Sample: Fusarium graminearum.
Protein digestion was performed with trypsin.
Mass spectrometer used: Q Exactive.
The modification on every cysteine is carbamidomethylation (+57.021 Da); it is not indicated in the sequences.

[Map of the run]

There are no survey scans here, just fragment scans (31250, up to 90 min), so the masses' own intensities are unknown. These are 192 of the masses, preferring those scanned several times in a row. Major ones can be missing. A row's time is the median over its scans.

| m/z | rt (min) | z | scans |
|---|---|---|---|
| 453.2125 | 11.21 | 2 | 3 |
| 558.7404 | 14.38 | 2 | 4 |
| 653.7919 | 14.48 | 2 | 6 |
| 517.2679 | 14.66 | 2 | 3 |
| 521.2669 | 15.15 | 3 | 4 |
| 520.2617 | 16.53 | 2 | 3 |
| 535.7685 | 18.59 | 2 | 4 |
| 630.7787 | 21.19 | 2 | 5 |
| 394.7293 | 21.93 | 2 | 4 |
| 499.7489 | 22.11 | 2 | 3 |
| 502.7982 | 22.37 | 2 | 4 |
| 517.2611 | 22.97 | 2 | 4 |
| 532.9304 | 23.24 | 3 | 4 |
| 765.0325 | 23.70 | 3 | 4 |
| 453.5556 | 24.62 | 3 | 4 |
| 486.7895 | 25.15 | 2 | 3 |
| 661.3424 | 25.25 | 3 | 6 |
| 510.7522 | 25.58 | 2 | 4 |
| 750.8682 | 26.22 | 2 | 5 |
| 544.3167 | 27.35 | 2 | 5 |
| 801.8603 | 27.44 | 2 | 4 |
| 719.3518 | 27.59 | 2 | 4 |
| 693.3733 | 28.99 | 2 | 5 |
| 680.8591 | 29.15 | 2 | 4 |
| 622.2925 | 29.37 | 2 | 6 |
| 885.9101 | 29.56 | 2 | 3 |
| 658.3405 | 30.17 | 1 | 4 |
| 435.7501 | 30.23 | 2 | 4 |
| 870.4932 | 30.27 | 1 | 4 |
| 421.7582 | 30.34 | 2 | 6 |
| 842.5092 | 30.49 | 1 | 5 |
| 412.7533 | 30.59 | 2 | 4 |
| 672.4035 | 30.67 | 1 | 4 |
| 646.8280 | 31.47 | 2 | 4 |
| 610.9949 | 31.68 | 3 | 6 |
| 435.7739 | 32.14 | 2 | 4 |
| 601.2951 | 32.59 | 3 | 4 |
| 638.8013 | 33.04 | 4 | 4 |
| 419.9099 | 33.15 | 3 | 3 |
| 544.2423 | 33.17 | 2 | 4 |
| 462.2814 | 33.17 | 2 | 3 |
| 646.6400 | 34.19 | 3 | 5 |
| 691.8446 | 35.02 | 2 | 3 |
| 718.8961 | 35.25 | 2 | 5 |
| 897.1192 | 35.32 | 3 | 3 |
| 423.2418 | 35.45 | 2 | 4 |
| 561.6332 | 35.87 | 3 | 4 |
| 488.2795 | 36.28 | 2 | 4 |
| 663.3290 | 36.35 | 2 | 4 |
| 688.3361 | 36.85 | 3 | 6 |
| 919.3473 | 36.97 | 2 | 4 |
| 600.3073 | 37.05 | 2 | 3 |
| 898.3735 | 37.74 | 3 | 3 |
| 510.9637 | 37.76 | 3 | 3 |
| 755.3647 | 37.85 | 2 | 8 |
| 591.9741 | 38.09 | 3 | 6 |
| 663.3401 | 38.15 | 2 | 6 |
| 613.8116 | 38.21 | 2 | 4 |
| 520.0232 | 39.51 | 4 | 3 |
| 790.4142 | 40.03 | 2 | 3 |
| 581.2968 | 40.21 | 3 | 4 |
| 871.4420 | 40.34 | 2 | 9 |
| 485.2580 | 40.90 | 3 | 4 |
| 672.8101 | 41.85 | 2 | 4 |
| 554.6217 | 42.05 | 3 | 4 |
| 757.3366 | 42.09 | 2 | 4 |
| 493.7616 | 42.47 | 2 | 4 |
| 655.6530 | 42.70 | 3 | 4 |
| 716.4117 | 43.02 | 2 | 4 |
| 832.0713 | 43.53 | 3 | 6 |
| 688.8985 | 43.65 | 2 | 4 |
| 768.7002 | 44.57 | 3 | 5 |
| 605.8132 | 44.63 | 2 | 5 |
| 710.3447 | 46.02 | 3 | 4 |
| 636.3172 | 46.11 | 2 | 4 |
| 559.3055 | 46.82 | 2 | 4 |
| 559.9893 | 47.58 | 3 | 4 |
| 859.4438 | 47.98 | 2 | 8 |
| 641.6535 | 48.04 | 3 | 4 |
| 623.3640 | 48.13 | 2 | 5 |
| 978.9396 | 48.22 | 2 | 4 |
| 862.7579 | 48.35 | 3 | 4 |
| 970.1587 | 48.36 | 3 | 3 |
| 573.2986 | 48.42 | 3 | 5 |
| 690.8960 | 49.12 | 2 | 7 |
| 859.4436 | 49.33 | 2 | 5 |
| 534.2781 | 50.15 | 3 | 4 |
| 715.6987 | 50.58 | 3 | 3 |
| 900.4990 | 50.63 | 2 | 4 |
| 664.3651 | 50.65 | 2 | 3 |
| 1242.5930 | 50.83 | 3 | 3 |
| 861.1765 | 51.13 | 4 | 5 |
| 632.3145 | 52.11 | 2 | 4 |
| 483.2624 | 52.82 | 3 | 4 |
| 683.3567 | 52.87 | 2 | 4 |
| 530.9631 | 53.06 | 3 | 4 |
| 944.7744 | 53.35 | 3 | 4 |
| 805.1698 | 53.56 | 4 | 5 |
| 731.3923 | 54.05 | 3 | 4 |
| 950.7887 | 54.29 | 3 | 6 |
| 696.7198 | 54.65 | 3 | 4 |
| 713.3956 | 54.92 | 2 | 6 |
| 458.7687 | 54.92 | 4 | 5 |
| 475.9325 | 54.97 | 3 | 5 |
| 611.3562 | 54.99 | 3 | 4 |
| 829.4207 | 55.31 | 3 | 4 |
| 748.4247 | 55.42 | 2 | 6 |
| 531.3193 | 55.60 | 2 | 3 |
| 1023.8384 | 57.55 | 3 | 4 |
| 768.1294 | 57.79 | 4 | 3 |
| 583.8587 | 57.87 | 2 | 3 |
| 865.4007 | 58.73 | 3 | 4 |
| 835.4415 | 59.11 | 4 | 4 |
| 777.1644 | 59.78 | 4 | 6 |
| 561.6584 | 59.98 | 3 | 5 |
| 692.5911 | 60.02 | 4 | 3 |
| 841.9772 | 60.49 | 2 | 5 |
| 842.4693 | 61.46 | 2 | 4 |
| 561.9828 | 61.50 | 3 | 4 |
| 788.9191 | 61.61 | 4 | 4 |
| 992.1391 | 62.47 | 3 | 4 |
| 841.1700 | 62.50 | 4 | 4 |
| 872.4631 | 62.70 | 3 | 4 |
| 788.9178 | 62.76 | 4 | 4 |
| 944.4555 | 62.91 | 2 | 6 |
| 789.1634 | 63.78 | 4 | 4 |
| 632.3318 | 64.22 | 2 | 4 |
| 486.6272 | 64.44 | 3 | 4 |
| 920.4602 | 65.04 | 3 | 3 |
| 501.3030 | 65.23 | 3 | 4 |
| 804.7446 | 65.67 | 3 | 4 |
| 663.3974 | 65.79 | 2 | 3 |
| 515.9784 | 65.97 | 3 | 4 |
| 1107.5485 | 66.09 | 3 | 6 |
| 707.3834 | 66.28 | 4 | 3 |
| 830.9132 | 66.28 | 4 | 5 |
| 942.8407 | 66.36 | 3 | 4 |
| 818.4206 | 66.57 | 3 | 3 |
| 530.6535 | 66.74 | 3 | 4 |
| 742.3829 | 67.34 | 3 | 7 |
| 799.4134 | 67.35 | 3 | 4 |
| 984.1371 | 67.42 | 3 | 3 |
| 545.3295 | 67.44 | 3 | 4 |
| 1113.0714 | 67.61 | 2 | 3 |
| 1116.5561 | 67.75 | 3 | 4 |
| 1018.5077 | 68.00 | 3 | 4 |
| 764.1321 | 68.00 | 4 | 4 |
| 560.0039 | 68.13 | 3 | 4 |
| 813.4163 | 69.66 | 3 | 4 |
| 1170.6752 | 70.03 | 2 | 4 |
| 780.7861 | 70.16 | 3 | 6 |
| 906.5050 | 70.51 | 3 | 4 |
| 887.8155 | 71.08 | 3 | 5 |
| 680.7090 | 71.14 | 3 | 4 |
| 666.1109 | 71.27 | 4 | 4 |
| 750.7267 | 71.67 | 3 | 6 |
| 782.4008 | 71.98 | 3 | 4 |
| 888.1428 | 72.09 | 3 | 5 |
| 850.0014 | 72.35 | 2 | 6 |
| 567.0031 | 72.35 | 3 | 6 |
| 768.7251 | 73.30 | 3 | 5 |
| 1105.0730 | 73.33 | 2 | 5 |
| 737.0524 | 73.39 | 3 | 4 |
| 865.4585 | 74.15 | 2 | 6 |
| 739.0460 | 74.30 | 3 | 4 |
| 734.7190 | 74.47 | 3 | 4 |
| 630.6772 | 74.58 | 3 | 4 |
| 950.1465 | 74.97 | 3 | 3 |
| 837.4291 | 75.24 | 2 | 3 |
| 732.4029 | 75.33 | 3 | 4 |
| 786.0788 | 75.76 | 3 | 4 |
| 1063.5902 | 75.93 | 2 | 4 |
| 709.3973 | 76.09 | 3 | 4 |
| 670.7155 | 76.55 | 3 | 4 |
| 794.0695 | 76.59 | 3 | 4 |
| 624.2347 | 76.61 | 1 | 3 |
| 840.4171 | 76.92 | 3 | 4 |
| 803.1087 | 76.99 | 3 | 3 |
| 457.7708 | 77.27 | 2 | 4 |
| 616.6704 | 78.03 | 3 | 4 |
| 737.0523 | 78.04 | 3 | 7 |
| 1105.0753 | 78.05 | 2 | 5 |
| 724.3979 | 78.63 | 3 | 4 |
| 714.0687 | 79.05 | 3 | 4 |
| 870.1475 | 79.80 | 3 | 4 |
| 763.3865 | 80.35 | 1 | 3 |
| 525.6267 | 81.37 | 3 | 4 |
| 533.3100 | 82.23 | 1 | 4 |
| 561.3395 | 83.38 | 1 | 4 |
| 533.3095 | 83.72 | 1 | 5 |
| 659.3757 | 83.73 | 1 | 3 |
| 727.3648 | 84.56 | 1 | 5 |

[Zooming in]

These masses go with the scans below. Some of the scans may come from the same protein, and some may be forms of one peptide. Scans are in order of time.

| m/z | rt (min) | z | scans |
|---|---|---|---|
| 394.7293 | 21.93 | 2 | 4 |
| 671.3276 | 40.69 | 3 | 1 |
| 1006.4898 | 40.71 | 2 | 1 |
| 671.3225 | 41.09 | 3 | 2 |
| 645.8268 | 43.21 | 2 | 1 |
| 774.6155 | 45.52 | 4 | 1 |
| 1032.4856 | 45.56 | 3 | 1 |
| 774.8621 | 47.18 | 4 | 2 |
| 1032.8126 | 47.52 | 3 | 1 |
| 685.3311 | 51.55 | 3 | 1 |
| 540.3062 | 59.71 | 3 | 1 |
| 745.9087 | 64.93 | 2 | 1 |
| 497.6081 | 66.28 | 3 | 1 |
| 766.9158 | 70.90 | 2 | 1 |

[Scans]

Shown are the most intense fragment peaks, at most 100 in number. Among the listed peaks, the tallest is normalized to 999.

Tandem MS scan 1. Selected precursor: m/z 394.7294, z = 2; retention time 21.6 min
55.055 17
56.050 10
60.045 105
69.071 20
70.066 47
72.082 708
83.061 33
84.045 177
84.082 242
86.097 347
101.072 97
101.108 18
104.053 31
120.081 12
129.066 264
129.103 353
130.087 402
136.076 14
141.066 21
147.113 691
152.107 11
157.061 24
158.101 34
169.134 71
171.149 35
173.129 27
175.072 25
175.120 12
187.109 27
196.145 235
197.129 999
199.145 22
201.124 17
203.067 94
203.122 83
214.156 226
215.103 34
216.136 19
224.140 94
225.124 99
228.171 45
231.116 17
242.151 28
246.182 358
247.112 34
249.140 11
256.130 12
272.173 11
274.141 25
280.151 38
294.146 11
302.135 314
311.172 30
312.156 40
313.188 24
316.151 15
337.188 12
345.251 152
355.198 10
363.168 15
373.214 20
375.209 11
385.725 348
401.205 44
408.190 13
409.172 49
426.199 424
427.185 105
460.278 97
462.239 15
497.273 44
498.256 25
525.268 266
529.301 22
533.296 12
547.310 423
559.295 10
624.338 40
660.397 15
Matched peaks: 72.082 = Imm-V, 147.113 = y1+, 426.199 = b4-H2O+, 547.310 = y5+, 130.087 = y1-NH3+, 246.182 = y2+, 129.103 = y1-H2O+, 385.725 = p-H2O++, 86.097 = Imm-L/I, 302.135 = int(SDV), 525.268 = b5-H2O+, 84.082 = Imm-K-NH3, 214.156 = a2+, 84.045 = Imm-Q-NH3, 345.251 = y3+, 427.185 = b4-NH3+, 60.045 = Imm-S, 225.124 = b2-NH3+, 460.278 = y4+, 101.072 = a1+, 203.067 = int(SD), 224.140 = b2-H2O+, 228.171 = y2-H2O+, 401.205 = int(SDVV), 312.156 = b3-NH3+, 624.338 = b6-H2O+, 171.149 = int(VV-CO), 215.103 = int(DV), 311.172 = b3-H2O+, 242.151 = b2+, 173.129 = int(IS-CO), 187.109 = int(DV-CO), 175.072 = int(SD-CO), 529.301 = y5-H2O+, 199.145 = int(VV), 101.108 = Imm-K, 201.124 = int(IS), 660.397 = y6+, 316.151 = int(ISD)
ID: QISDVVK [0.99]
Source protein: Aspartate aminotransferase (FUG_LOCUS296850, A0A4U9FAG3, Gibberella zeae)

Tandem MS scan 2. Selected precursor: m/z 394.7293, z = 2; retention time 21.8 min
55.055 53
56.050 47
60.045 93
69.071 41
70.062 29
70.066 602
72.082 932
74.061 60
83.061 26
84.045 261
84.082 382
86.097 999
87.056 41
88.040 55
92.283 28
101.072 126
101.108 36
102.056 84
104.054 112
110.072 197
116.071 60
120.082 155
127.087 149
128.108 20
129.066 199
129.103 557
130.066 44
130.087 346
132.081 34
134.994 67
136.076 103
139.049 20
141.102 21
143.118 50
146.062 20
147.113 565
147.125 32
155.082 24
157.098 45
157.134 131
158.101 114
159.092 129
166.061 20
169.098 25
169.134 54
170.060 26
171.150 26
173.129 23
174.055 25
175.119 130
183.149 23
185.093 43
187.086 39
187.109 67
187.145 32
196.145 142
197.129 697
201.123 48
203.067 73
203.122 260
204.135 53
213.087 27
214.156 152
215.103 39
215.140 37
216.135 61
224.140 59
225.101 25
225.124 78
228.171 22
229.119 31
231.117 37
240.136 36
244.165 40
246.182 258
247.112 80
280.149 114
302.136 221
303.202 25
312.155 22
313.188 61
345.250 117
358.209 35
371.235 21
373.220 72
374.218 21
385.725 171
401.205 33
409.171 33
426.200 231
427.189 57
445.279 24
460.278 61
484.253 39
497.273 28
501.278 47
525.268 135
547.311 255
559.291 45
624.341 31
Same precursor as scan 1 and at about the same time. Recurring here: scan 1's y1+, y2+, y3+, y4+ and y5+.
Matched peaks: 86.097 = Imm-L/I, 72.082 = Imm-V, 147.113 = y1+, 129.103 = y1-H2O+, 84.082 = Imm-K-NH3, 130.087 = y1-NH3+, 84.045 = Imm-Q-NH3, 246.182 = y2+, 547.311 = y5+, 426.200 = b4-H2O+, 302.136 = int(SDV), 385.725 = p-H2O++, 214.156 = a2+, 525.268 = b5-H2O+, 101.072 = a1+, 345.250 = y3+, 60.045 = Imm-S, 225.124 = b2-NH3+, 460.278 = y4+, 224.140 = b2-H2O+, 88.040 = Imm-D, 101.108 = Imm-K, 401.205 = int(SDVV), 624.341 = b6-H2O+, 228.171 = y2-H2O+, 312.155 = b3-NH3+
ID: QISDVVK [0.99]
Source protein: Aspartate aminotransferase (FUG_LOCUS296850, A0A4U9FAG3, Gibberella zeae)

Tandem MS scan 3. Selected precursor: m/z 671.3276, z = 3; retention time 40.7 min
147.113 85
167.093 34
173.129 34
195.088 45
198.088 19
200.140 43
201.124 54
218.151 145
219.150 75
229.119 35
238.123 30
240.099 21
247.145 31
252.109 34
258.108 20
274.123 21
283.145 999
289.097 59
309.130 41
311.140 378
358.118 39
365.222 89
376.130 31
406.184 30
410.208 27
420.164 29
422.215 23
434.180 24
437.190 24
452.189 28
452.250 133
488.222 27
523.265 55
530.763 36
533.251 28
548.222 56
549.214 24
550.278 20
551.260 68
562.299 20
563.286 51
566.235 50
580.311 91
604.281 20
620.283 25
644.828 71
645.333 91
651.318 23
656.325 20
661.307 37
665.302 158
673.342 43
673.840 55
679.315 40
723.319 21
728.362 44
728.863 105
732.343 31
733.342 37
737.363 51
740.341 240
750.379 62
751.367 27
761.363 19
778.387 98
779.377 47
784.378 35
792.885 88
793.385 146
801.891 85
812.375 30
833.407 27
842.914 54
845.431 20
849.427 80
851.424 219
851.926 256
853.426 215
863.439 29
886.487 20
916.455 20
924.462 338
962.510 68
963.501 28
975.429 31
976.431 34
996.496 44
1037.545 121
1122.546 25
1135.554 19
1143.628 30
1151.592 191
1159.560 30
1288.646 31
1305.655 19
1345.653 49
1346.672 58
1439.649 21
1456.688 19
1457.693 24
Matched peaks: 283.145 = a2+, 311.140 = b2+, 924.462 = y8+, 851.926 = y15++ isotope, 740.341 = y6+, 851.424 = y15++, 853.426 = y7+, 1151.592 = y10+, 793.385 = y14-H2O++ isotope, 218.151 = y2+, 452.250 = y4+, 1037.545 = y9+, 580.311 = y5+, 645.333 = y11++ isotope, 365.222 = y3+, 792.885 = y14-H2O++, 801.891 = y14++, 147.113 = y1+, 219.150 = int(FV-CO), 644.828 = y11++, 289.097 = int(CQ), 673.840 = y12++ isotope, 201.124 = y2-NH3+, 842.914 = y15-NH3++, 563.286 = y5-NH3+, 737.363 = y13++, 195.088 = int(GH), 728.362 = y13-H2O++, 673.342 = y12++, 200.140 = y2-H2O+, 309.130 = int(GHN), 358.118 = int(CQS-H2O), 229.119 = int(VE), 252.109 = int(HN), 167.093 = int(GH-CO), 976.431 = b8+ isotope, 975.429 = b8+, 247.145 = int(FV), 376.130 = int(CQS), 1288.646 = y11+, 1159.560 = b10+, 452.189 = int(EQGH), 488.222 = b8++, 410.208 = b3+, 437.190 = int(QGHN), 422.215 = int(GHNI), 240.099 = int(EQ-H2O), 274.123 = int(LC), 723.319 = y6-NH3+, 562.299 = y5-H2O+, 258.108 = int(EQ)
ID: YFVEQGHNIALCQSFAK [0.99]
Source protein: Aspartate aminotransferase (FUG_LOCUS296850, A0A4U9FAG3, Gibberella zeae)

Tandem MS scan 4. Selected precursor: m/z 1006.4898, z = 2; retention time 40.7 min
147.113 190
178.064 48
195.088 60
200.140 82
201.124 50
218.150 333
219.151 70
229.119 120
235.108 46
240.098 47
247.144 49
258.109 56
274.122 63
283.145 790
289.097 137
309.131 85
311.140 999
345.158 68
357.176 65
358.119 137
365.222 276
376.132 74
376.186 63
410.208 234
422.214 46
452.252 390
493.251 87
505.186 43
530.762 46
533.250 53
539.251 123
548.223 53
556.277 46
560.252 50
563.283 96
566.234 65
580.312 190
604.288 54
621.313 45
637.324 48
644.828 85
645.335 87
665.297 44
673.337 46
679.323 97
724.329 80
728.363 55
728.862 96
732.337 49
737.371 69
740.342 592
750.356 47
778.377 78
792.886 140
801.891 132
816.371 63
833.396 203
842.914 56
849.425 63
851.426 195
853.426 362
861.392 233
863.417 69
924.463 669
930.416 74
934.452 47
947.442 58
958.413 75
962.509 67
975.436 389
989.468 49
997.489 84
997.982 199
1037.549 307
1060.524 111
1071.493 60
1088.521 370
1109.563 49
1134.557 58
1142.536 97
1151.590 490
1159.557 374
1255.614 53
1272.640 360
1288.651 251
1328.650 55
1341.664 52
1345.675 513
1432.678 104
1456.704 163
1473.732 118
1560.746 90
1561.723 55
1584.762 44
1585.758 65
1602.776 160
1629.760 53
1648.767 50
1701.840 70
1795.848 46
The same neutral mass as scan 3, at another charge and at about the same time. Recurring here: scan 3's y9+, y10+, y11+, y11++, y12++, y13++, y14++ and y15++.
Matched peaks: 311.140 = b2+, 283.145 = a2+, 924.463 = y8+, 740.342 = y6+, 1345.675 = y12+, 1151.590 = y10+, 452.252 = y4+, 975.436 = b8+, 1159.557 = b10+, 1088.521 = b9+, 853.426 = y7+, 1272.640 = b11+, 218.150 = y2+, 1037.549 = y9+, 365.222 = y3+, 1288.651 = y11+, 410.208 = b3+, 861.392 = b7+, 833.396 = a7+, 997.982 = p-NH3++, 851.426 = y15++, 147.113 = y1+, 580.312 = y5+, 1456.704 = y13-NH3+, 1602.776 = y14+, 792.886 = y14-H2O++, 358.119 = int(CQS-H2O), 289.097 = int(CQ), 801.891 = y14++, 539.251 = b4+, 229.119 = int(VE), 1473.732 = y13+, 1060.524 = a9+, 1432.678 = b12+, 1142.536 = b10-NH3+, 563.283 = y5-NH3+, 728.862 = y13-NH3++, 645.335 = y11++ isotope, 644.828 = y11++, 309.131 = int(GHN), 997.489 = p-H2O++, 200.140 = y2-H2O+, 724.329 = b6+, 958.413 = b8-NH3+, 376.132 = int(CQS), 1701.840 = y15+, 219.151 = int(FV-CO), 737.371 = y13++, 345.158 = int(ALC), 1585.758 = y14-NH3+, 357.176 = int(VEQ), 376.186 = int(FVE), 274.122 = int(LC), 195.088 = int(GH), 1071.493 = b9-NH3+, 947.442 = a8+, 1134.557 = y10-NH3+, 842.914 = y15-NH3++, 258.109 = int(EQ), 728.363 = y13-H2O++, 1328.650 = y12-NH3+, 1629.760 = b14-H2O+, 1255.614 = b11-NH3+, 201.124 = y2-NH3+, 247.144 = int(FV), 240.098 = int(EQ-H2O), 673.337 = y12++, 422.214 = int(GHNI), 235.108 = int(SF), 1584.762 = y14-H2O+
ID: YFVEQGHNIALCQSFAK [0.99]
Source protein: Aspartate aminotransferase (FUG_LOCUS296850, A0A4U9FAG3, Gibberella zeae)

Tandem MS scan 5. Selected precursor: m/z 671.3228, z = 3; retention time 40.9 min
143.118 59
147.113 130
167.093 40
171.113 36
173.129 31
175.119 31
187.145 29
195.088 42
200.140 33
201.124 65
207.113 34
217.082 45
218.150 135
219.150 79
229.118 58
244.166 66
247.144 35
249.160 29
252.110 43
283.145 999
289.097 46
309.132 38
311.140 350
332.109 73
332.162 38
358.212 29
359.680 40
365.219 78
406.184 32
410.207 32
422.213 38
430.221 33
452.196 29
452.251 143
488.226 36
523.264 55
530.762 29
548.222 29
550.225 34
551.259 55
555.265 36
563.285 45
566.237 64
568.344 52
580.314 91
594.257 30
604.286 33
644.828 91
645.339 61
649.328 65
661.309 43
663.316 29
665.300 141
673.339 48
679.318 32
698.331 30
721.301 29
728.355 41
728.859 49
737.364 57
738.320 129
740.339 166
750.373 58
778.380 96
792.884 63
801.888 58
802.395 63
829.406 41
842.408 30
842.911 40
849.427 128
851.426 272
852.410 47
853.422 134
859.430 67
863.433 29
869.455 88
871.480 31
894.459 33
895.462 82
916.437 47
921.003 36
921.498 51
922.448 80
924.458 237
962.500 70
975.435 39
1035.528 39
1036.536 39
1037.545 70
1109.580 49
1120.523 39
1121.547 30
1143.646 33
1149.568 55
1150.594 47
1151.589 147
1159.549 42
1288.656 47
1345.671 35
Same precursor as scan 3 and at about the same time. The peaks in common include that scan's y9+, y10+, y11+, y11++, y12++, y13++, y14++ and y15++.
Matched peaks: 283.145 = a2+, 311.140 = b2+, 851.426 = y15++, 924.458 = y8+, 740.339 = y6+, 1151.589 = y10+, 452.251 = y4+, 218.150 = y2+, 853.422 = y7+, 147.113 = y1+, 580.314 = y5+, 644.828 = y11++, 219.150 = int(FV-CO), 365.219 = y3+, 1037.545 = y9+, 201.124 = y2-NH3+, 802.395 = y14++ isotope, 792.884 = y14-H2O++, 801.888 = y14++, 229.118 = int(VE), 737.364 = y13++, 728.859 = y13-NH3++, 673.339 = y12++, 916.437 = y16-NH3++, 1288.656 = y11+, 289.097 = int(CQ), 563.285 = y5-NH3+, 252.110 = int(HN), 195.088 = int(GH), 1159.549 = b10+, 728.355 = y13-H2O++, 167.093 = int(GH-CO), 842.911 = y15-NH3++, 975.435 = b8+, 309.132 = int(GHN), 422.213 = int(GHNI), 488.226 = b8++, 247.144 = int(FV), 1345.671 = y12+, 200.140 = y2-H2O+, 410.207 = b3+, 842.408 = y15-H2O++
ID: YFVEQGHNIALCQSFAK [0.90]
Source protein: Aspartate aminotransferase (FUG_LOCUS296850, A0A4U9FAG3, Gibberella zeae)

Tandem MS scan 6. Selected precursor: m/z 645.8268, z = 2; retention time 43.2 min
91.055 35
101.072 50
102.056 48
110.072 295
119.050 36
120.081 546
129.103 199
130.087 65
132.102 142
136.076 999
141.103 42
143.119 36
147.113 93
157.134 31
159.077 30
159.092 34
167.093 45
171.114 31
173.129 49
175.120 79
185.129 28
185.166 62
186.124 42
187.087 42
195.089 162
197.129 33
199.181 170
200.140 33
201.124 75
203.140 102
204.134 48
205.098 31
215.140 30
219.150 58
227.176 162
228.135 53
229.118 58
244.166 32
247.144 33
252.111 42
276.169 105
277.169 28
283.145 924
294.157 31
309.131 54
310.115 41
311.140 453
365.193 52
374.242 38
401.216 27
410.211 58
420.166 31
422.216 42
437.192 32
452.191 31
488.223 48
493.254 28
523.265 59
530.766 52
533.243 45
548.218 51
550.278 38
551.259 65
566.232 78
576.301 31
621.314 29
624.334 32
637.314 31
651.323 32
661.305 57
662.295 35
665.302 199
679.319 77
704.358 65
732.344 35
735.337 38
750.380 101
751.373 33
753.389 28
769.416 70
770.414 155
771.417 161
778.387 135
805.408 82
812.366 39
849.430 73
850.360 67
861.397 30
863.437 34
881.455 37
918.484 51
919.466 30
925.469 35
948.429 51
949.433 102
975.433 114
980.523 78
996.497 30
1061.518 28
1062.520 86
Against scan 5, this peptide measures about 721.31 Da lighter. Recurring here: scan 5's b2+, b3+, b8+ and b8++.
Matched peaks: 136.076 = Imm-Y, 283.145 = a2+, 120.081 = Imm-F, 311.140 = b2+, 110.072 = Imm-H, 195.089 = int(GH), 132.102 = y1+, 975.433 = b8+, 203.140 = y2+, 980.523 = y9+, 201.124 = int(VE-CO), 219.150 = int(FV-CO), 229.118 = int(VE), 410.211 = b3+, 309.131 = int(GHN), 228.135 = int(NI), 365.193 = int(HNI), 101.072 = Imm-Q, 102.056 = Imm-E, 488.223 = b8++, 167.093 = int(GH-CO), 422.216 = int(GHNI), 252.111 = int(HN), 881.455 = y8+, 863.437 = y8-H2O+, 247.144 = int(FV), 200.140 = int(NI-CO), 437.192 = int(QGHN), 452.191 = int(EQGH), 637.314 = p-NH3++, 861.397 = b7+, 185.129 = y2-H2O+
ID: YFVEQGHNIAL [0.98]
Source protein: Aspartate aminotransferase (FUG_LOCUS296850, A0A4U9FAG3, Gibberella zeae)

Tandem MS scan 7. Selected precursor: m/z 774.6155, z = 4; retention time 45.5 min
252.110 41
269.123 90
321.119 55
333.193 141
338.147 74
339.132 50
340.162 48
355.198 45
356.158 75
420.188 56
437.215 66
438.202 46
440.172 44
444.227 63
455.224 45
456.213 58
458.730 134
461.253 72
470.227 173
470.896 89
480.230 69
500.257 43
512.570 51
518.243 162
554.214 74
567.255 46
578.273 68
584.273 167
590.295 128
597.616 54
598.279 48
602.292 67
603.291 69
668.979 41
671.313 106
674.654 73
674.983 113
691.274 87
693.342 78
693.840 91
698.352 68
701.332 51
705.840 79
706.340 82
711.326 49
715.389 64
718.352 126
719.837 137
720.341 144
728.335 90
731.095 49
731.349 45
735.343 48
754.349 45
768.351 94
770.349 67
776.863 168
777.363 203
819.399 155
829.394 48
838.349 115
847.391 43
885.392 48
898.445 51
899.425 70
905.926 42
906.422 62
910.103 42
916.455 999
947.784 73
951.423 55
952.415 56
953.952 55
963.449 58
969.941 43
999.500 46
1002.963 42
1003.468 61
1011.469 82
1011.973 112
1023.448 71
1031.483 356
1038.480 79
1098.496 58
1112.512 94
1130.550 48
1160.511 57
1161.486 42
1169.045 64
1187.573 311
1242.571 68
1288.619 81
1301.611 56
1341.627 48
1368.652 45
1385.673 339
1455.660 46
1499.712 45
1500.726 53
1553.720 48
Matched peaks: 916.455 = y7+, 1031.483 = y8+, 1385.673 = y12+, 1187.573 = y10+, 470.227 = int(PTGVD), 584.273 = int(PTQEQ), 819.399 = y6+, 333.193 = y2+, 458.730 = y7++, 590.295 = y4+, 718.352 = y5+, 693.840 = y12++ isotope, 269.123 = int(PNG), 1288.619 = y11+, 1038.480 = y18++, 693.342 = y12++, 356.158 = int(PNGS), 461.253 = y3+, 899.425 = y7-NH3+, 603.291 = b17+++, 602.292 = int(PNGSVF), 770.349 = int(PTQEQW), 444.227 = y3-NH3+, 1003.468 = y27+++, 456.213 = int(PTQE), 1500.726 = y13+ isotope, 898.445 = y7-H2O+, 701.332 = y5-NH3+, 340.162 = int(APNG), 1130.550 = y9+, 455.224 = int(PNGSV), 1499.712 = y13+, 1368.652 = y12-NH3+, 355.198 = int(PTGV), 440.172 = int(HACA), 969.941 = y17++, 847.391 = b16-NH3++, 252.110 = int(HN)
ID: SAPNGSVFLFHACAHNPTGVDPTQEQWK [0.99]
Source protein: Aspartate aminotransferase (FUG_LOCUS296850, A0A4U9FAG3, Gibberella zeae)

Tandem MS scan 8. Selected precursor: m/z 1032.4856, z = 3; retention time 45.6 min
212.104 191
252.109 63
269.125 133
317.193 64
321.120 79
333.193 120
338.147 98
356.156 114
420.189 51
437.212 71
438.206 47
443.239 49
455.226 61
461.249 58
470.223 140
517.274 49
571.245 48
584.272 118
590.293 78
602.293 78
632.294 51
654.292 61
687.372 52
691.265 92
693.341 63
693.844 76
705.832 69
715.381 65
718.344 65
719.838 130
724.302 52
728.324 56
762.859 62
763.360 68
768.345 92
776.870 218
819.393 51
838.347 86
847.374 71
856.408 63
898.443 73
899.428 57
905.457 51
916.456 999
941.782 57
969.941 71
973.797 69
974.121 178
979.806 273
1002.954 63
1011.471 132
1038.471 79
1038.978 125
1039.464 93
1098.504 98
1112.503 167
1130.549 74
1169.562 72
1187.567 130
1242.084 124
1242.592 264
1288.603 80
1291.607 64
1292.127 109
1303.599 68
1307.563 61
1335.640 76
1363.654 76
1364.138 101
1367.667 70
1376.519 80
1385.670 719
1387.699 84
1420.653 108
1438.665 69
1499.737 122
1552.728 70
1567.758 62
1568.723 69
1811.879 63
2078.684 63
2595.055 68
Same neutral mass as scan 7, at another charge and at about the same time. The peaks in common include scan 7's y9+, y10+, y11+, y12+, y12++, y13+, y17++ and y18++.
Matched peaks: 916.456 = y7+, 1385.670 = y12+, 1242.592 = y21++ isotope, 470.223 = int(PTGVD), 269.125 = int(PNG), 1187.567 = y10+, 1038.978 = y18++ isotope, 1242.084 = y21++, 1499.737 = y13+, 333.193 = y2+, 356.156 = int(PNGS), 1420.653 = y25++, 1288.603 = y11+, 1038.471 = y18++, 590.293 = y4+, 602.293 = int(PNGSVF), 1363.654 = y24++, 693.844 = y12++ isotope, 1130.549 = y9+, 898.443 = y7-H2O+, 1169.562 = y10-H2O+, 847.374 = b16-NH3++, 969.941 = y17++, 1367.667 = y12-H2O+, 718.344 = y5+, 1291.607 = y22++, 856.408 = b9-NH3+, 693.341 = y12++, 455.226 = int(PNGSV), 461.249 = y3+, 899.428 = y7-NH3+, 819.393 = y6+, 443.239 = y3-H2O+
ID: SAPNGSVFLFHACAHNPTGVDPTQEQWK [0.99]
Source protein: Aspartate aminotransferase (FUG_LOCUS296850, A0A4U9FAG3, Gibberella zeae)

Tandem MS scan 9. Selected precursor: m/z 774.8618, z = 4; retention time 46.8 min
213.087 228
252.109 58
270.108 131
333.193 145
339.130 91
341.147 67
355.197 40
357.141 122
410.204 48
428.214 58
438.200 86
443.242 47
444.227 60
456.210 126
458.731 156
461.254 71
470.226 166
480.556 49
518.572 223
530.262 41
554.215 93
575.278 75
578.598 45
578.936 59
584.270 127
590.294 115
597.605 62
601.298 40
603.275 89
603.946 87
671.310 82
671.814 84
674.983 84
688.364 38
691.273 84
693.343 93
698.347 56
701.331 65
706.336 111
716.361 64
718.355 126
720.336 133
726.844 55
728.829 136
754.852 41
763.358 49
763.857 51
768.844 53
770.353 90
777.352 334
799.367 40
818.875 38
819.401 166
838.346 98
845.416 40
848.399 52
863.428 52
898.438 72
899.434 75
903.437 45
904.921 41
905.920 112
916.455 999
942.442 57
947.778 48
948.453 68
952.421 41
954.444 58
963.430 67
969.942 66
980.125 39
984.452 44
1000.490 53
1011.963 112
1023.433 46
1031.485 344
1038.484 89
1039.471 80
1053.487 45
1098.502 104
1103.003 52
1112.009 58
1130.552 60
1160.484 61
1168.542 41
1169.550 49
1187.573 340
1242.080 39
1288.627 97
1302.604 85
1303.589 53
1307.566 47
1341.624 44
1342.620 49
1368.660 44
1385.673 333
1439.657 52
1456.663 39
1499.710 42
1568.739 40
Against scan 8, this peptide measures about 0.98 Da heavier. The peaks in common include scan 8's y10+, y11+, y12+, y12++, y13+, y17++, y18++ and y21++.
Matched peaks: 916.455 = y7+, 1031.485 = y8+, 1187.573 = y10+, 1385.673 = y12+, 213.087 = int(PN(deam)), 470.226 = int(PTGVD), 819.401 = y6+, 458.731 = y7++, 333.193 = y2+, 270.108 = int(PN(deam)G), 584.270 = int(PTQEQ), 456.210 = int(PTQE), 718.355 = y5+, 357.141 = int(PN(deam)GS), 590.294 = y4+, 1288.627 = y11+, 693.343 = y12++, 770.353 = p-H2O++++, 1038.484 = y18++, 603.275 = int(PN(deam)GSVF), 899.434 = y7-NH3+, 898.438 = y7-H2O+, 461.254 = y3+, 341.147 = int(APN(deam)G), 969.942 = y17++, 701.331 = y5-NH3+, 444.227 = y3-NH3+, 1130.552 = y9+, 252.109 = int(HN), 1112.009 = y19++, 1103.003 = y19-H2O++, 1169.550 = y10-H2O+, 410.204 = y6++, 947.778 = y25+++, 443.242 = y3-H2O+, 1368.660 = y12-NH3+, 1499.710 = y13+, 904.921 = b17++, 1168.542 = y20++, 355.197 = int(PTGV), 799.367 = b15++, 845.416 = y15-H2O++, 980.125 = y26+++, 1242.080 = y21++
ID: SAPN(deam)GSVFLFHACAHNPTGVDPTQEQWK [0.90]
Source protein: Aspartate aminotransferase (FUG_LOCUS296850, A0A4U9FAG3, Gibberella zeae)

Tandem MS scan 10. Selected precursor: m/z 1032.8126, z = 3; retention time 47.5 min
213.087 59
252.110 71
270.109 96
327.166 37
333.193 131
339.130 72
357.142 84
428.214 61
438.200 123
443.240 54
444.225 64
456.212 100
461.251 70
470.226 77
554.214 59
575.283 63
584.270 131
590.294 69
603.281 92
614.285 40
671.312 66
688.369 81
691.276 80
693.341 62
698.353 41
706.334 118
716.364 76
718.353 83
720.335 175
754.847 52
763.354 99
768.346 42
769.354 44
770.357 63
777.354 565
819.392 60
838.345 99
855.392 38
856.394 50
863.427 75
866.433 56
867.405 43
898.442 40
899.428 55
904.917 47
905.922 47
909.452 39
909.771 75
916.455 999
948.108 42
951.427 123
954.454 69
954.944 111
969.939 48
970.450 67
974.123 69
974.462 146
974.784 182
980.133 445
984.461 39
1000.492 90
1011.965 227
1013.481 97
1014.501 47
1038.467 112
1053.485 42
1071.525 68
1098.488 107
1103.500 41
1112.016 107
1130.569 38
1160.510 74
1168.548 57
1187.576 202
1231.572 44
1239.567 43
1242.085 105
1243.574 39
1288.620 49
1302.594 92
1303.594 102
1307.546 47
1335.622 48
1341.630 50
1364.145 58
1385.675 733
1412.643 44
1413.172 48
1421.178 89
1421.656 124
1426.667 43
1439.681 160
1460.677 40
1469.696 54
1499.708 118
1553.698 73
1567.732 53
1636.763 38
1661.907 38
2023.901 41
Matched peaks: 916.455 = y7+, 1385.675 = y12+, 980.133 = y26+++, 1187.576 = y10+, 333.193 = y2+, 584.270 = int(PTQEQ), 1499.708 = y13+, 1038.467 = y18++, 1112.016 = y19++, 1242.085 = y21++, 456.212 = int(PTQE), 1013.481 = y8-H2O+, 270.109 = int(PN(deam)G), 603.281 = int(PN(deam)GSVF), 1421.178 = y25++, 357.142 = int(PN(deam)GS), 718.353 = y5+, 470.226 = int(PTGVD), 461.251 = y3+, 590.294 = y4+, 444.225 = y3-NH3+, 693.341 = y12++, 819.392 = y6+, 1168.548 = y20++, 899.428 = y7-NH3+, 443.240 = y3-H2O+, 1469.696 = y26++, 856.394 = b16++, 1288.620 = y11+, 969.939 = y17++, 904.917 = b17++, 1412.643 = y25-NH3++, 1103.500 = y19-NH3++, 1460.677 = b14+, 614.285 = b7+, 898.442 = y7-H2O+, 1130.569 = y9+, 1636.763 = y14+, 327.166 = int(PTQ)
ID: SAPN(deam)GSVFLFHACAHNPTGVDPTQEQWK [0.45]
Source protein: Aspartate aminotransferase (FUG_LOCUS296850, A0A4U9FAG3, Gibberella zeae), if the peptide is right

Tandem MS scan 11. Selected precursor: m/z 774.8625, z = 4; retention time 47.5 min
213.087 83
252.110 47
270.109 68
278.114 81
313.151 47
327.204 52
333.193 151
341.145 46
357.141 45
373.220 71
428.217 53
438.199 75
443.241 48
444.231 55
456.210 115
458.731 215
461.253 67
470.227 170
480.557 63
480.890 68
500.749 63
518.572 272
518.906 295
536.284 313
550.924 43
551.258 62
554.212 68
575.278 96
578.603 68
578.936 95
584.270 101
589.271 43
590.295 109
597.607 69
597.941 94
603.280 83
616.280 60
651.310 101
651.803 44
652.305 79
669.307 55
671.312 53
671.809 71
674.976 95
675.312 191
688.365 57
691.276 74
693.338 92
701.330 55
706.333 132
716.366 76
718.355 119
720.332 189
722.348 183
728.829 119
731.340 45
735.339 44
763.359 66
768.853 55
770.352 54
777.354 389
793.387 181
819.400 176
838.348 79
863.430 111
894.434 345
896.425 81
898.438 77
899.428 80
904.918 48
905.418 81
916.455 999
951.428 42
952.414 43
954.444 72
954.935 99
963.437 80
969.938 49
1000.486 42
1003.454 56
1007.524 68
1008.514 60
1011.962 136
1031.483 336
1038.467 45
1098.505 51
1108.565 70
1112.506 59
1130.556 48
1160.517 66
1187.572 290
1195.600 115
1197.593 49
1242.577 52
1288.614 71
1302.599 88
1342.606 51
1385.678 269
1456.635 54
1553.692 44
Matched peaks: 916.455 = y7+, 1031.483 = y8+, 1187.572 = y10+, 1385.678 = y12+, 458.731 = y7++, 819.400 = y6+, 470.227 = int(PTGVD), 333.193 = y2+, 718.355 = y5+, 456.210 = int(PTQE), 590.295 = y4+, 584.270 = int(PTQEQ), 693.338 = y12++, 603.280 = int(PN(deam)GSVF), 905.418 = b17++ isotope, 899.428 = y7-NH3+, 898.438 = y7-H2O+, 1288.614 = y11+, 270.109 = int(PN(deam)G), 461.253 = y3+, 701.330 = y5-NH3+, 444.231 = y3-NH3+, 770.352 = p-H2O++++, 969.938 = y17++, 1130.556 = y9+, 904.918 = b17++, 443.241 = y3-H2O+, 313.151 = int(NPT), 341.145 = int(APN(deam)G), 357.141 = int(PN(deam)GS), 1038.467 = y18++
ID: SAPN(deam)GSVFLFHACAHNPTGVDPTQEQWK [0.40]; SAPNGSVFLFHACAHN(deam)PTGVDPTQEQWK [0.10]
The site of the modification is ambiguous.
Source protein: Aspartate aminotransferase (FUG_LOCUS296850, A0A4U9FAG3, Gibberella zeae), if the peptide is right

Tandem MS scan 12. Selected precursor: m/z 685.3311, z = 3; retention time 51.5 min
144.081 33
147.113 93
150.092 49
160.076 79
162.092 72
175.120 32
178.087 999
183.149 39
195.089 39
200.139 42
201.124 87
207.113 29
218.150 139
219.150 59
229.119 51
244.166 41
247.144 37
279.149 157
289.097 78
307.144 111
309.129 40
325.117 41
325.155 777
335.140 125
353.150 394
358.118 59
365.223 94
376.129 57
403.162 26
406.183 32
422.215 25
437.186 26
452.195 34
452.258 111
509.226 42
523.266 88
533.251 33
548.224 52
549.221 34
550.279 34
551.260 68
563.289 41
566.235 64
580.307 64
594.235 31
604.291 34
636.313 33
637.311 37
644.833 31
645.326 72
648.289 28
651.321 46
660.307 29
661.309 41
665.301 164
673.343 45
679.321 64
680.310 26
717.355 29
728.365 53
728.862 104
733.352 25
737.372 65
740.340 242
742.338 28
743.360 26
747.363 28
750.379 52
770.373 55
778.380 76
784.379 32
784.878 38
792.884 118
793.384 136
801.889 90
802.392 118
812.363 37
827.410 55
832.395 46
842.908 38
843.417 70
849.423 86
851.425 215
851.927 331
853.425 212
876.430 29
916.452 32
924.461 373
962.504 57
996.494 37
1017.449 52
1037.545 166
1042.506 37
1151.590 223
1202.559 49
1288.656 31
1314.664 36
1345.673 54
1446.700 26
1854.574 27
Against scan 4, this peptide measures about 42.01 Da heavier. Recurring here: that scan's y10+, y11+, y11++, y12+, y12++, y13++, y14++ and y15++. Moved by the same mass: that scan's b2+ to 353.150, b8+ to 1017.449, b11+ to 1314.664.
Matched peaks: 178.087 = a1+, 325.155 = a2+, 353.150 = b2+, 924.461 = y8+, 851.927 = y15++ isotope, 740.340 = y6+, 1151.590 = y10+, 851.425 = y15++, 853.425 = y7+, 1037.545 = y9+, 218.150 = y2+, 793.384 = y14-NH3++, 335.140 = b2-H2O+, 802.392 = y14++ isotope, 792.884 = y14-H2O++, 452.258 = y4+, 728.862 = y13-NH3++, 365.223 = y3+, 147.113 = y1+, 801.889 = y14++, 201.124 = y2-NH3+, 289.097 = int(CQ), 843.417 = y15-NH3++ isotope, 737.372 = y13++, 679.321 = p-H2O+++, 580.307 = y5+, 219.150 = int(FV-CO), 358.118 = int(CQS-H2O), 376.129 = int(CQS), 1345.673 = y12+, 728.365 = y13-H2O++, 1017.449 = b8+, 229.119 = int(VE), 673.343 = y12++, 509.226 = b8++, 200.139 = y2-H2O+, 563.289 = y5-NH3+, 309.129 = int(GHN), 195.089 = int(GH), 842.908 = y15-NH3++, 247.144 = int(FV), 1314.664 = b11+, 636.313 = y11-NH3++, 916.452 = y16-NH3++, 644.833 = y11++, 1288.656 = y11+, 422.215 = int(GHNI)
ID: (ac)-YFVEQGHNIALCQSFAK [0.80]
Source protein: Aspartate aminotransferase (FUG_LOCUS296850, A0A4U9FAG3, Gibberella zeae), if the peptide is right

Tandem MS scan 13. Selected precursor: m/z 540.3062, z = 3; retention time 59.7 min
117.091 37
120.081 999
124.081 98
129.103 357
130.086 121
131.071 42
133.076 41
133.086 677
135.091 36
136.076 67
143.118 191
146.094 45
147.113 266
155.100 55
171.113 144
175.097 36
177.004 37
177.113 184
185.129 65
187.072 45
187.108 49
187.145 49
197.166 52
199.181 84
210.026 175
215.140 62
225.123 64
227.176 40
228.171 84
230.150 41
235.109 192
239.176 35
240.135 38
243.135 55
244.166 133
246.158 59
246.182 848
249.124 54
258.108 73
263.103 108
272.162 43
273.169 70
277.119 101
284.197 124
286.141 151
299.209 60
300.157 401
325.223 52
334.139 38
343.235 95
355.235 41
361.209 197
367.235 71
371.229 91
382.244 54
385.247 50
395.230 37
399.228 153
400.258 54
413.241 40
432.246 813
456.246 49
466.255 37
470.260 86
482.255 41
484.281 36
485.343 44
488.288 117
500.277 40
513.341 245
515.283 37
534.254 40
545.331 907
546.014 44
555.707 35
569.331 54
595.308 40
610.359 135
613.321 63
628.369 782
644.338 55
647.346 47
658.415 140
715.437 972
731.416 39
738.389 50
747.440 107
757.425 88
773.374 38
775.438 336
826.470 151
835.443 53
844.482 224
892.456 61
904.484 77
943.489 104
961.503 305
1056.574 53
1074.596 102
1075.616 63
Matched peaks: 120.081 = Imm-F, 715.437 = y7+, 545.331 = y5+, 246.182 = y2+, 432.246 = y4+, 628.369 = b6+, 300.157 = int(EGL), 129.103 = y1-H2O+, 775.438 = b7+, 961.503 = b9+, 147.113 = y1+, 513.341 = b5+, 844.482 = y8+, 361.209 = y3+, 235.109 = int(DF-CO), 143.118 = int(IG-CO), 399.228 = int(IGLD), 826.470 = y8-H2O+, 286.141 = int(GLD), 171.113 = int(IG), 658.415 = y6+, 610.359 = b6-H2O+, 284.197 = int(IGL), 130.086 = y1-NH3+, 263.103 = int(DF), 747.440 = a7+, 943.489 = b9-H2O+, 1074.596 = b10+, 277.119 = int(FE), 343.235 = b3+, 757.425 = b7-H2O+, 199.181 = int(LI-CO), 228.171 = y2-H2O+, 904.484 = b8+, 273.169 = y5++, 185.129 = int(IA), 215.140 = int(TI), 382.244 = b4-H2O+, 249.124 = int(FE-CO), 400.258 = b4+, 1056.574 = b10-H2O+, 325.223 = b3-H2O+, 385.247 = int(TIGL), 187.145 = int(TI-CO), 187.072 = int(EG), 485.343 = a5+, 272.162 = int(TIG), 230.150 = b2+, 355.235 = int(GLIA), 413.241 = int(EGLI), 227.176 = int(LI), 334.139 = int(FEG)
ID: KTIGLDFEGLIADVK [0.99]
Source protein: Aspartate aminotransferase (FUG_LOCUS296850, A0A4U9FAG3, Gibberella zeae)

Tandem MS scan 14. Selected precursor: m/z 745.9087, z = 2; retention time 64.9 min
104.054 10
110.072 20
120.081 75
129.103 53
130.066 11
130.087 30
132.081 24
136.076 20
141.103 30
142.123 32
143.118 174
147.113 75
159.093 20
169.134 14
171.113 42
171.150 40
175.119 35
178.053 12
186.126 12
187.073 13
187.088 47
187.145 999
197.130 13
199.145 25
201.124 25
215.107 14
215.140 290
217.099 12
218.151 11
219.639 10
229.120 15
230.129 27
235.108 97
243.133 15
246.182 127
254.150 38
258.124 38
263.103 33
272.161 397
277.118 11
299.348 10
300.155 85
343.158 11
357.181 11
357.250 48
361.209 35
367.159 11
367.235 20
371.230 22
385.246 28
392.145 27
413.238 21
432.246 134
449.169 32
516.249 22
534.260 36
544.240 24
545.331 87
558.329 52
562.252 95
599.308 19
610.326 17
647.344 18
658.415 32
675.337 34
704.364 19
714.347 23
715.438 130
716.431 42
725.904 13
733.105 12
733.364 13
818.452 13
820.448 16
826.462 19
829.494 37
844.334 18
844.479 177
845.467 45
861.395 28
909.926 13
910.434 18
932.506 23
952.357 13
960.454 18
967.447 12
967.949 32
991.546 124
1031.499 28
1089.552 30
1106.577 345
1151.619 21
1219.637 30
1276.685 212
Against scan 13, this peptide measures about 128.09 Da lighter. The peaks in common include that scan's y1+, y2+, y3+, y4+, y5+, y6+, y7+ and y8+. Moved by the same mass: that scan's b3+ to 215.140 (b2+ here), b4+ to 272.161 (b3+ here), b5+ to 385.246 (b4+ here), b7+ to 647.344 (b6+ here).
Matched peaks: 187.145 = a2+, 272.161 = b3+, 1106.577 = y10+, 215.140 = b2+, 1276.685 = y12+, 844.479 = y8+, 143.118 = int(IG-CO), 432.246 = y4+, 715.438 = y7+, 246.182 = y2+, 991.546 = y9+, 235.108 = int(DF-CO), 545.331 = y5+, 300.155 = int(EGL), 147.113 = y1+, 120.081 = Imm-F, 129.103 = y1-H2O+, 357.250 = a4+, 171.113 = int(IG), 254.150 = b3-H2O+, 361.209 = y3+, 263.103 = int(DF), 658.415 = y6+, 449.169 = int(DFEG), 1089.552 = y10-NH3+, 130.087 = y1-NH3+, 385.246 = b4+, 392.145 = int(DFE), 201.124 = int(LD-CO), 413.238 = int(EGLI), 367.235 = b4-H2O+, 826.462 = y8-H2O+, 647.344 = b6+, 229.120 = int(LD), 197.130 = b2-H2O+, 187.073 = int(EG), 277.118 = int(FE)
ID: TIGLDFEGLIADVK [0.99]
Source protein: Aspartate aminotransferase (FUG_LOCUS296850, A0A4U9FAG3, Gibberella zeae)

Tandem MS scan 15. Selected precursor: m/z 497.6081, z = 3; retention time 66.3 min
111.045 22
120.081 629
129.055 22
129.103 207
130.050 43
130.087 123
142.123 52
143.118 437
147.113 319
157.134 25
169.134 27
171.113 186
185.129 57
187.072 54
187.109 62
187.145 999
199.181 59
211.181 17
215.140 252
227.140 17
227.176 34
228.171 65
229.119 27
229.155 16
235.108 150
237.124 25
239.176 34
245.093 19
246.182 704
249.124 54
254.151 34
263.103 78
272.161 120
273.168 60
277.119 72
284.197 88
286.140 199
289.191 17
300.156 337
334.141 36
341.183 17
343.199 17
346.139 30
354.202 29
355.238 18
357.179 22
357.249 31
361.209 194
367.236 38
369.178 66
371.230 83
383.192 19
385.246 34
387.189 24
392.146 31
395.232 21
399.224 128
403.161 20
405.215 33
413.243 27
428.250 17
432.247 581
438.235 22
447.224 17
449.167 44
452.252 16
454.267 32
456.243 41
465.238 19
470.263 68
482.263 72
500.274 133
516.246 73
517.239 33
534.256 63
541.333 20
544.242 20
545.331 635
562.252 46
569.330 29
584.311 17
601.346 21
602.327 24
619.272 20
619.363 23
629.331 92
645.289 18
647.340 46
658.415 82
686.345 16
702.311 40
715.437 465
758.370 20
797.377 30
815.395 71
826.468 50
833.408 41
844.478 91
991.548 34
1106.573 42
Same neutral mass as scan 14, in a different charge state. The peaks in common include that scan's y3+, y4+, y5+, y6+, y7+, y8+, y9+ and y10+.
Matched peaks: 187.145 = a2+, 246.182 = y2+, 545.331 = y5+, 120.081 = Imm-F, 432.247 = y4+, 715.437 = y7+, 143.118 = int(IG-CO), 300.156 = int(EGL), 147.113 = y1+, 215.140 = b2+, 129.103 = y1-H2O+, 286.140 = int(GLD), 361.209 = y3+, 171.113 = int(IG), 235.108 = int(DF-CO), 500.274 = b5+, 399.224 = int(IGLD), 130.087 = y1-NH3+, 272.161 = b3+, 629.331 = b6-H2O+, 844.478 = y8+, 284.197 = int(IGL), 658.415 = y6+, 263.103 = int(DF), 482.263 = b5-H2O+, 277.119 = int(FE), 815.395 = b8-H2O+, 228.171 = y2-H2O+, 273.168 = y5++, 199.181 = int(LI-CO), 185.129 = int(IA), 249.124 = int(FE-CO), 187.072 = int(EG), 826.468 = y8-H2O+, 647.340 = b6+, 449.167 = int(DFEG), 1106.573 = y10+, 833.408 = b8+, 367.236 = b4-H2O+, 334.141 = int(FEG), 991.548 = y9+, 385.246 = b4+, 254.151 = b3-H2O+, 227.176 = int(LI), 357.249 = a4+, 392.146 = int(DFE), 229.119 = int(LD), 413.243 = int(EGLI), 157.134 = int(IA-CO), 758.370 = b7-H2O+, 355.238 = int(GLIA), 447.224 = int(FEGL), 343.199 = y3-H2O+, 229.155 = y2-NH3+
ID: TIGLDFEGLIADVK [0.99]
Source protein: Aspartate aminotransferase (FUG_LOCUS296850, A0A4U9FAG3, Gibberella zeae)

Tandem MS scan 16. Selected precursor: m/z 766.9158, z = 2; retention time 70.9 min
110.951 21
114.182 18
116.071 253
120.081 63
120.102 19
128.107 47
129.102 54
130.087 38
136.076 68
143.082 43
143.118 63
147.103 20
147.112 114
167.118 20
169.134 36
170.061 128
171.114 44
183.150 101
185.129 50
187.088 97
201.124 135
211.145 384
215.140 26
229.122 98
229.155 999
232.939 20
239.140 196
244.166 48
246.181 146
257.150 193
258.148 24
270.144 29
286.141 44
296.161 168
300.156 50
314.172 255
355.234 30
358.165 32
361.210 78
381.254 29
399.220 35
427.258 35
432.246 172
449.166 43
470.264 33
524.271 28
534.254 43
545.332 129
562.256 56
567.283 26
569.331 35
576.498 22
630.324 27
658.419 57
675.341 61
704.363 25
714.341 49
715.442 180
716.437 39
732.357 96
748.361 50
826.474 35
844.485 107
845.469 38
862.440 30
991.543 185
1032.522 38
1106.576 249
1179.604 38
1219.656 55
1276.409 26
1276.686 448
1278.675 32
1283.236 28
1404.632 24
Against scan 14, this peptide measures about 42.01 Da heavier. Shared peaks include scan 14's y4+, y5+, y6+, y7+, y8+, y9+, y10+ and y12+. Shifted by that mass: that scan's b2+ to 257.150, b3+ to 314.172, b4+ to 427.258.
Matched peaks: 229.155 = a2+, 1276.686 = y12+, 314.172 = b3+, 116.071 = a1+, 1106.576 = y10+, 239.140 = b2-H2O+, 257.150 = b2+, 991.543 = y9+, 715.442 = y7+, 432.246 = y4+, 296.161 = b3-H2O+, 246.181 = y2+, 545.332 = y5+, 147.112 = y1+, 844.485 = y8+, 361.210 = y3+, 120.081 = Imm-F, 143.118 = int(IG-CO), 658.419 = y6+, 1219.656 = y11+, 129.102 = y1-H2O+, 185.129 = int(IA), 300.156 = int(EGL), 286.141 = int(GLD), 171.114 = int(IG), 449.166 = int(DFEG), 130.087 = y1-NH3+, 826.474 = y8-H2O+, 427.258 = b4+, 355.234 = int(GLIA), 524.271 = b5-H2O+, 630.324 = y12-NH3++
ID: (ac)-TIGLDFEGLIADVK [0.60]
Source protein: Aspartate aminotransferase (FUG_LOCUS296850, A0A4U9FAG3, Gibberella zeae), if the peptide is right

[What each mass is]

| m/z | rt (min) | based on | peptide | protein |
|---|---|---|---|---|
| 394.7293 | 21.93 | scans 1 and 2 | QISDVVK | Aspartate aminotransferase (A0A4U9FAG3) |
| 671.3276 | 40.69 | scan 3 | YFVEQGHNIALCQSFAK | Aspartate aminotransferase (A0A4U9FAG3) |
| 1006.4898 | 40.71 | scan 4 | YFVEQGHNIALCQSFAK | Aspartate aminotransferase (A0A4U9FAG3) |
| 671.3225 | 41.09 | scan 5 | YFVEQGHNIALCQSFAK | Aspartate aminotransferase (A0A4U9FAG3) |
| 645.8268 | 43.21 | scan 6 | YFVEQGHNIAL | Aspartate aminotransferase (A0A4U9FAG3) |
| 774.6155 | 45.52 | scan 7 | SAPNGSVFLFHACAHNPTGVDPTQEQWK | Aspartate aminotransferase (A0A4U9FAG3) |
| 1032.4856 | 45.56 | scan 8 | SAPNGSVFLFHACAHNPTGVDPTQEQWK | Aspartate aminotransferase (A0A4U9FAG3) |
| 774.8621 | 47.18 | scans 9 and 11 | SAPN(deam)GSVFLFHACAHNPTGVDPTQEQWK | Aspartate aminotransferase (A0A4U9FAG3) |
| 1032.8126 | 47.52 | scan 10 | SAPN(deam)GSVFLFHACAHNPTGVDPTQEQWK (only a guess) | Aspartate aminotransferase (A0A4U9FAG3), if the peptide is right |
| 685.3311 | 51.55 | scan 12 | (ac)-YFVEQGHNIALCQSFAK (uncertain) | Aspartate aminotransferase (A0A4U9FAG3), if the peptide is right |
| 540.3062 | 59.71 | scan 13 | KTIGLDFEGLIADVK | Aspartate aminotransferase (A0A4U9FAG3) |
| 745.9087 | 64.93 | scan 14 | TIGLDFEGLIADVK | Aspartate aminotransferase (A0A4U9FAG3) |
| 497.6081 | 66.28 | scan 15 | TIGLDFEGLIADVK | Aspartate aminotransferase (A0A4U9FAG3) |
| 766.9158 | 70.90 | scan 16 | (ac)-TIGLDFEGLIADVK (uncertain) | Aspartate aminotransferase (A0A4U9FAG3), if the peptide is right |

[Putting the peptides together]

- Scans 1, 2, 3, 4, 5, 6, 7, 8, 9, 13, 14 and 15: 6 peptides of Aspartate aminotransferase (FUG_LOCUS296850, A0A4U9FAG3, Gibberella zeae). These scans cover residues 177-226 and 255-271 of its 422 residues. Scans 10, 11, 12 and 16 may belong here too.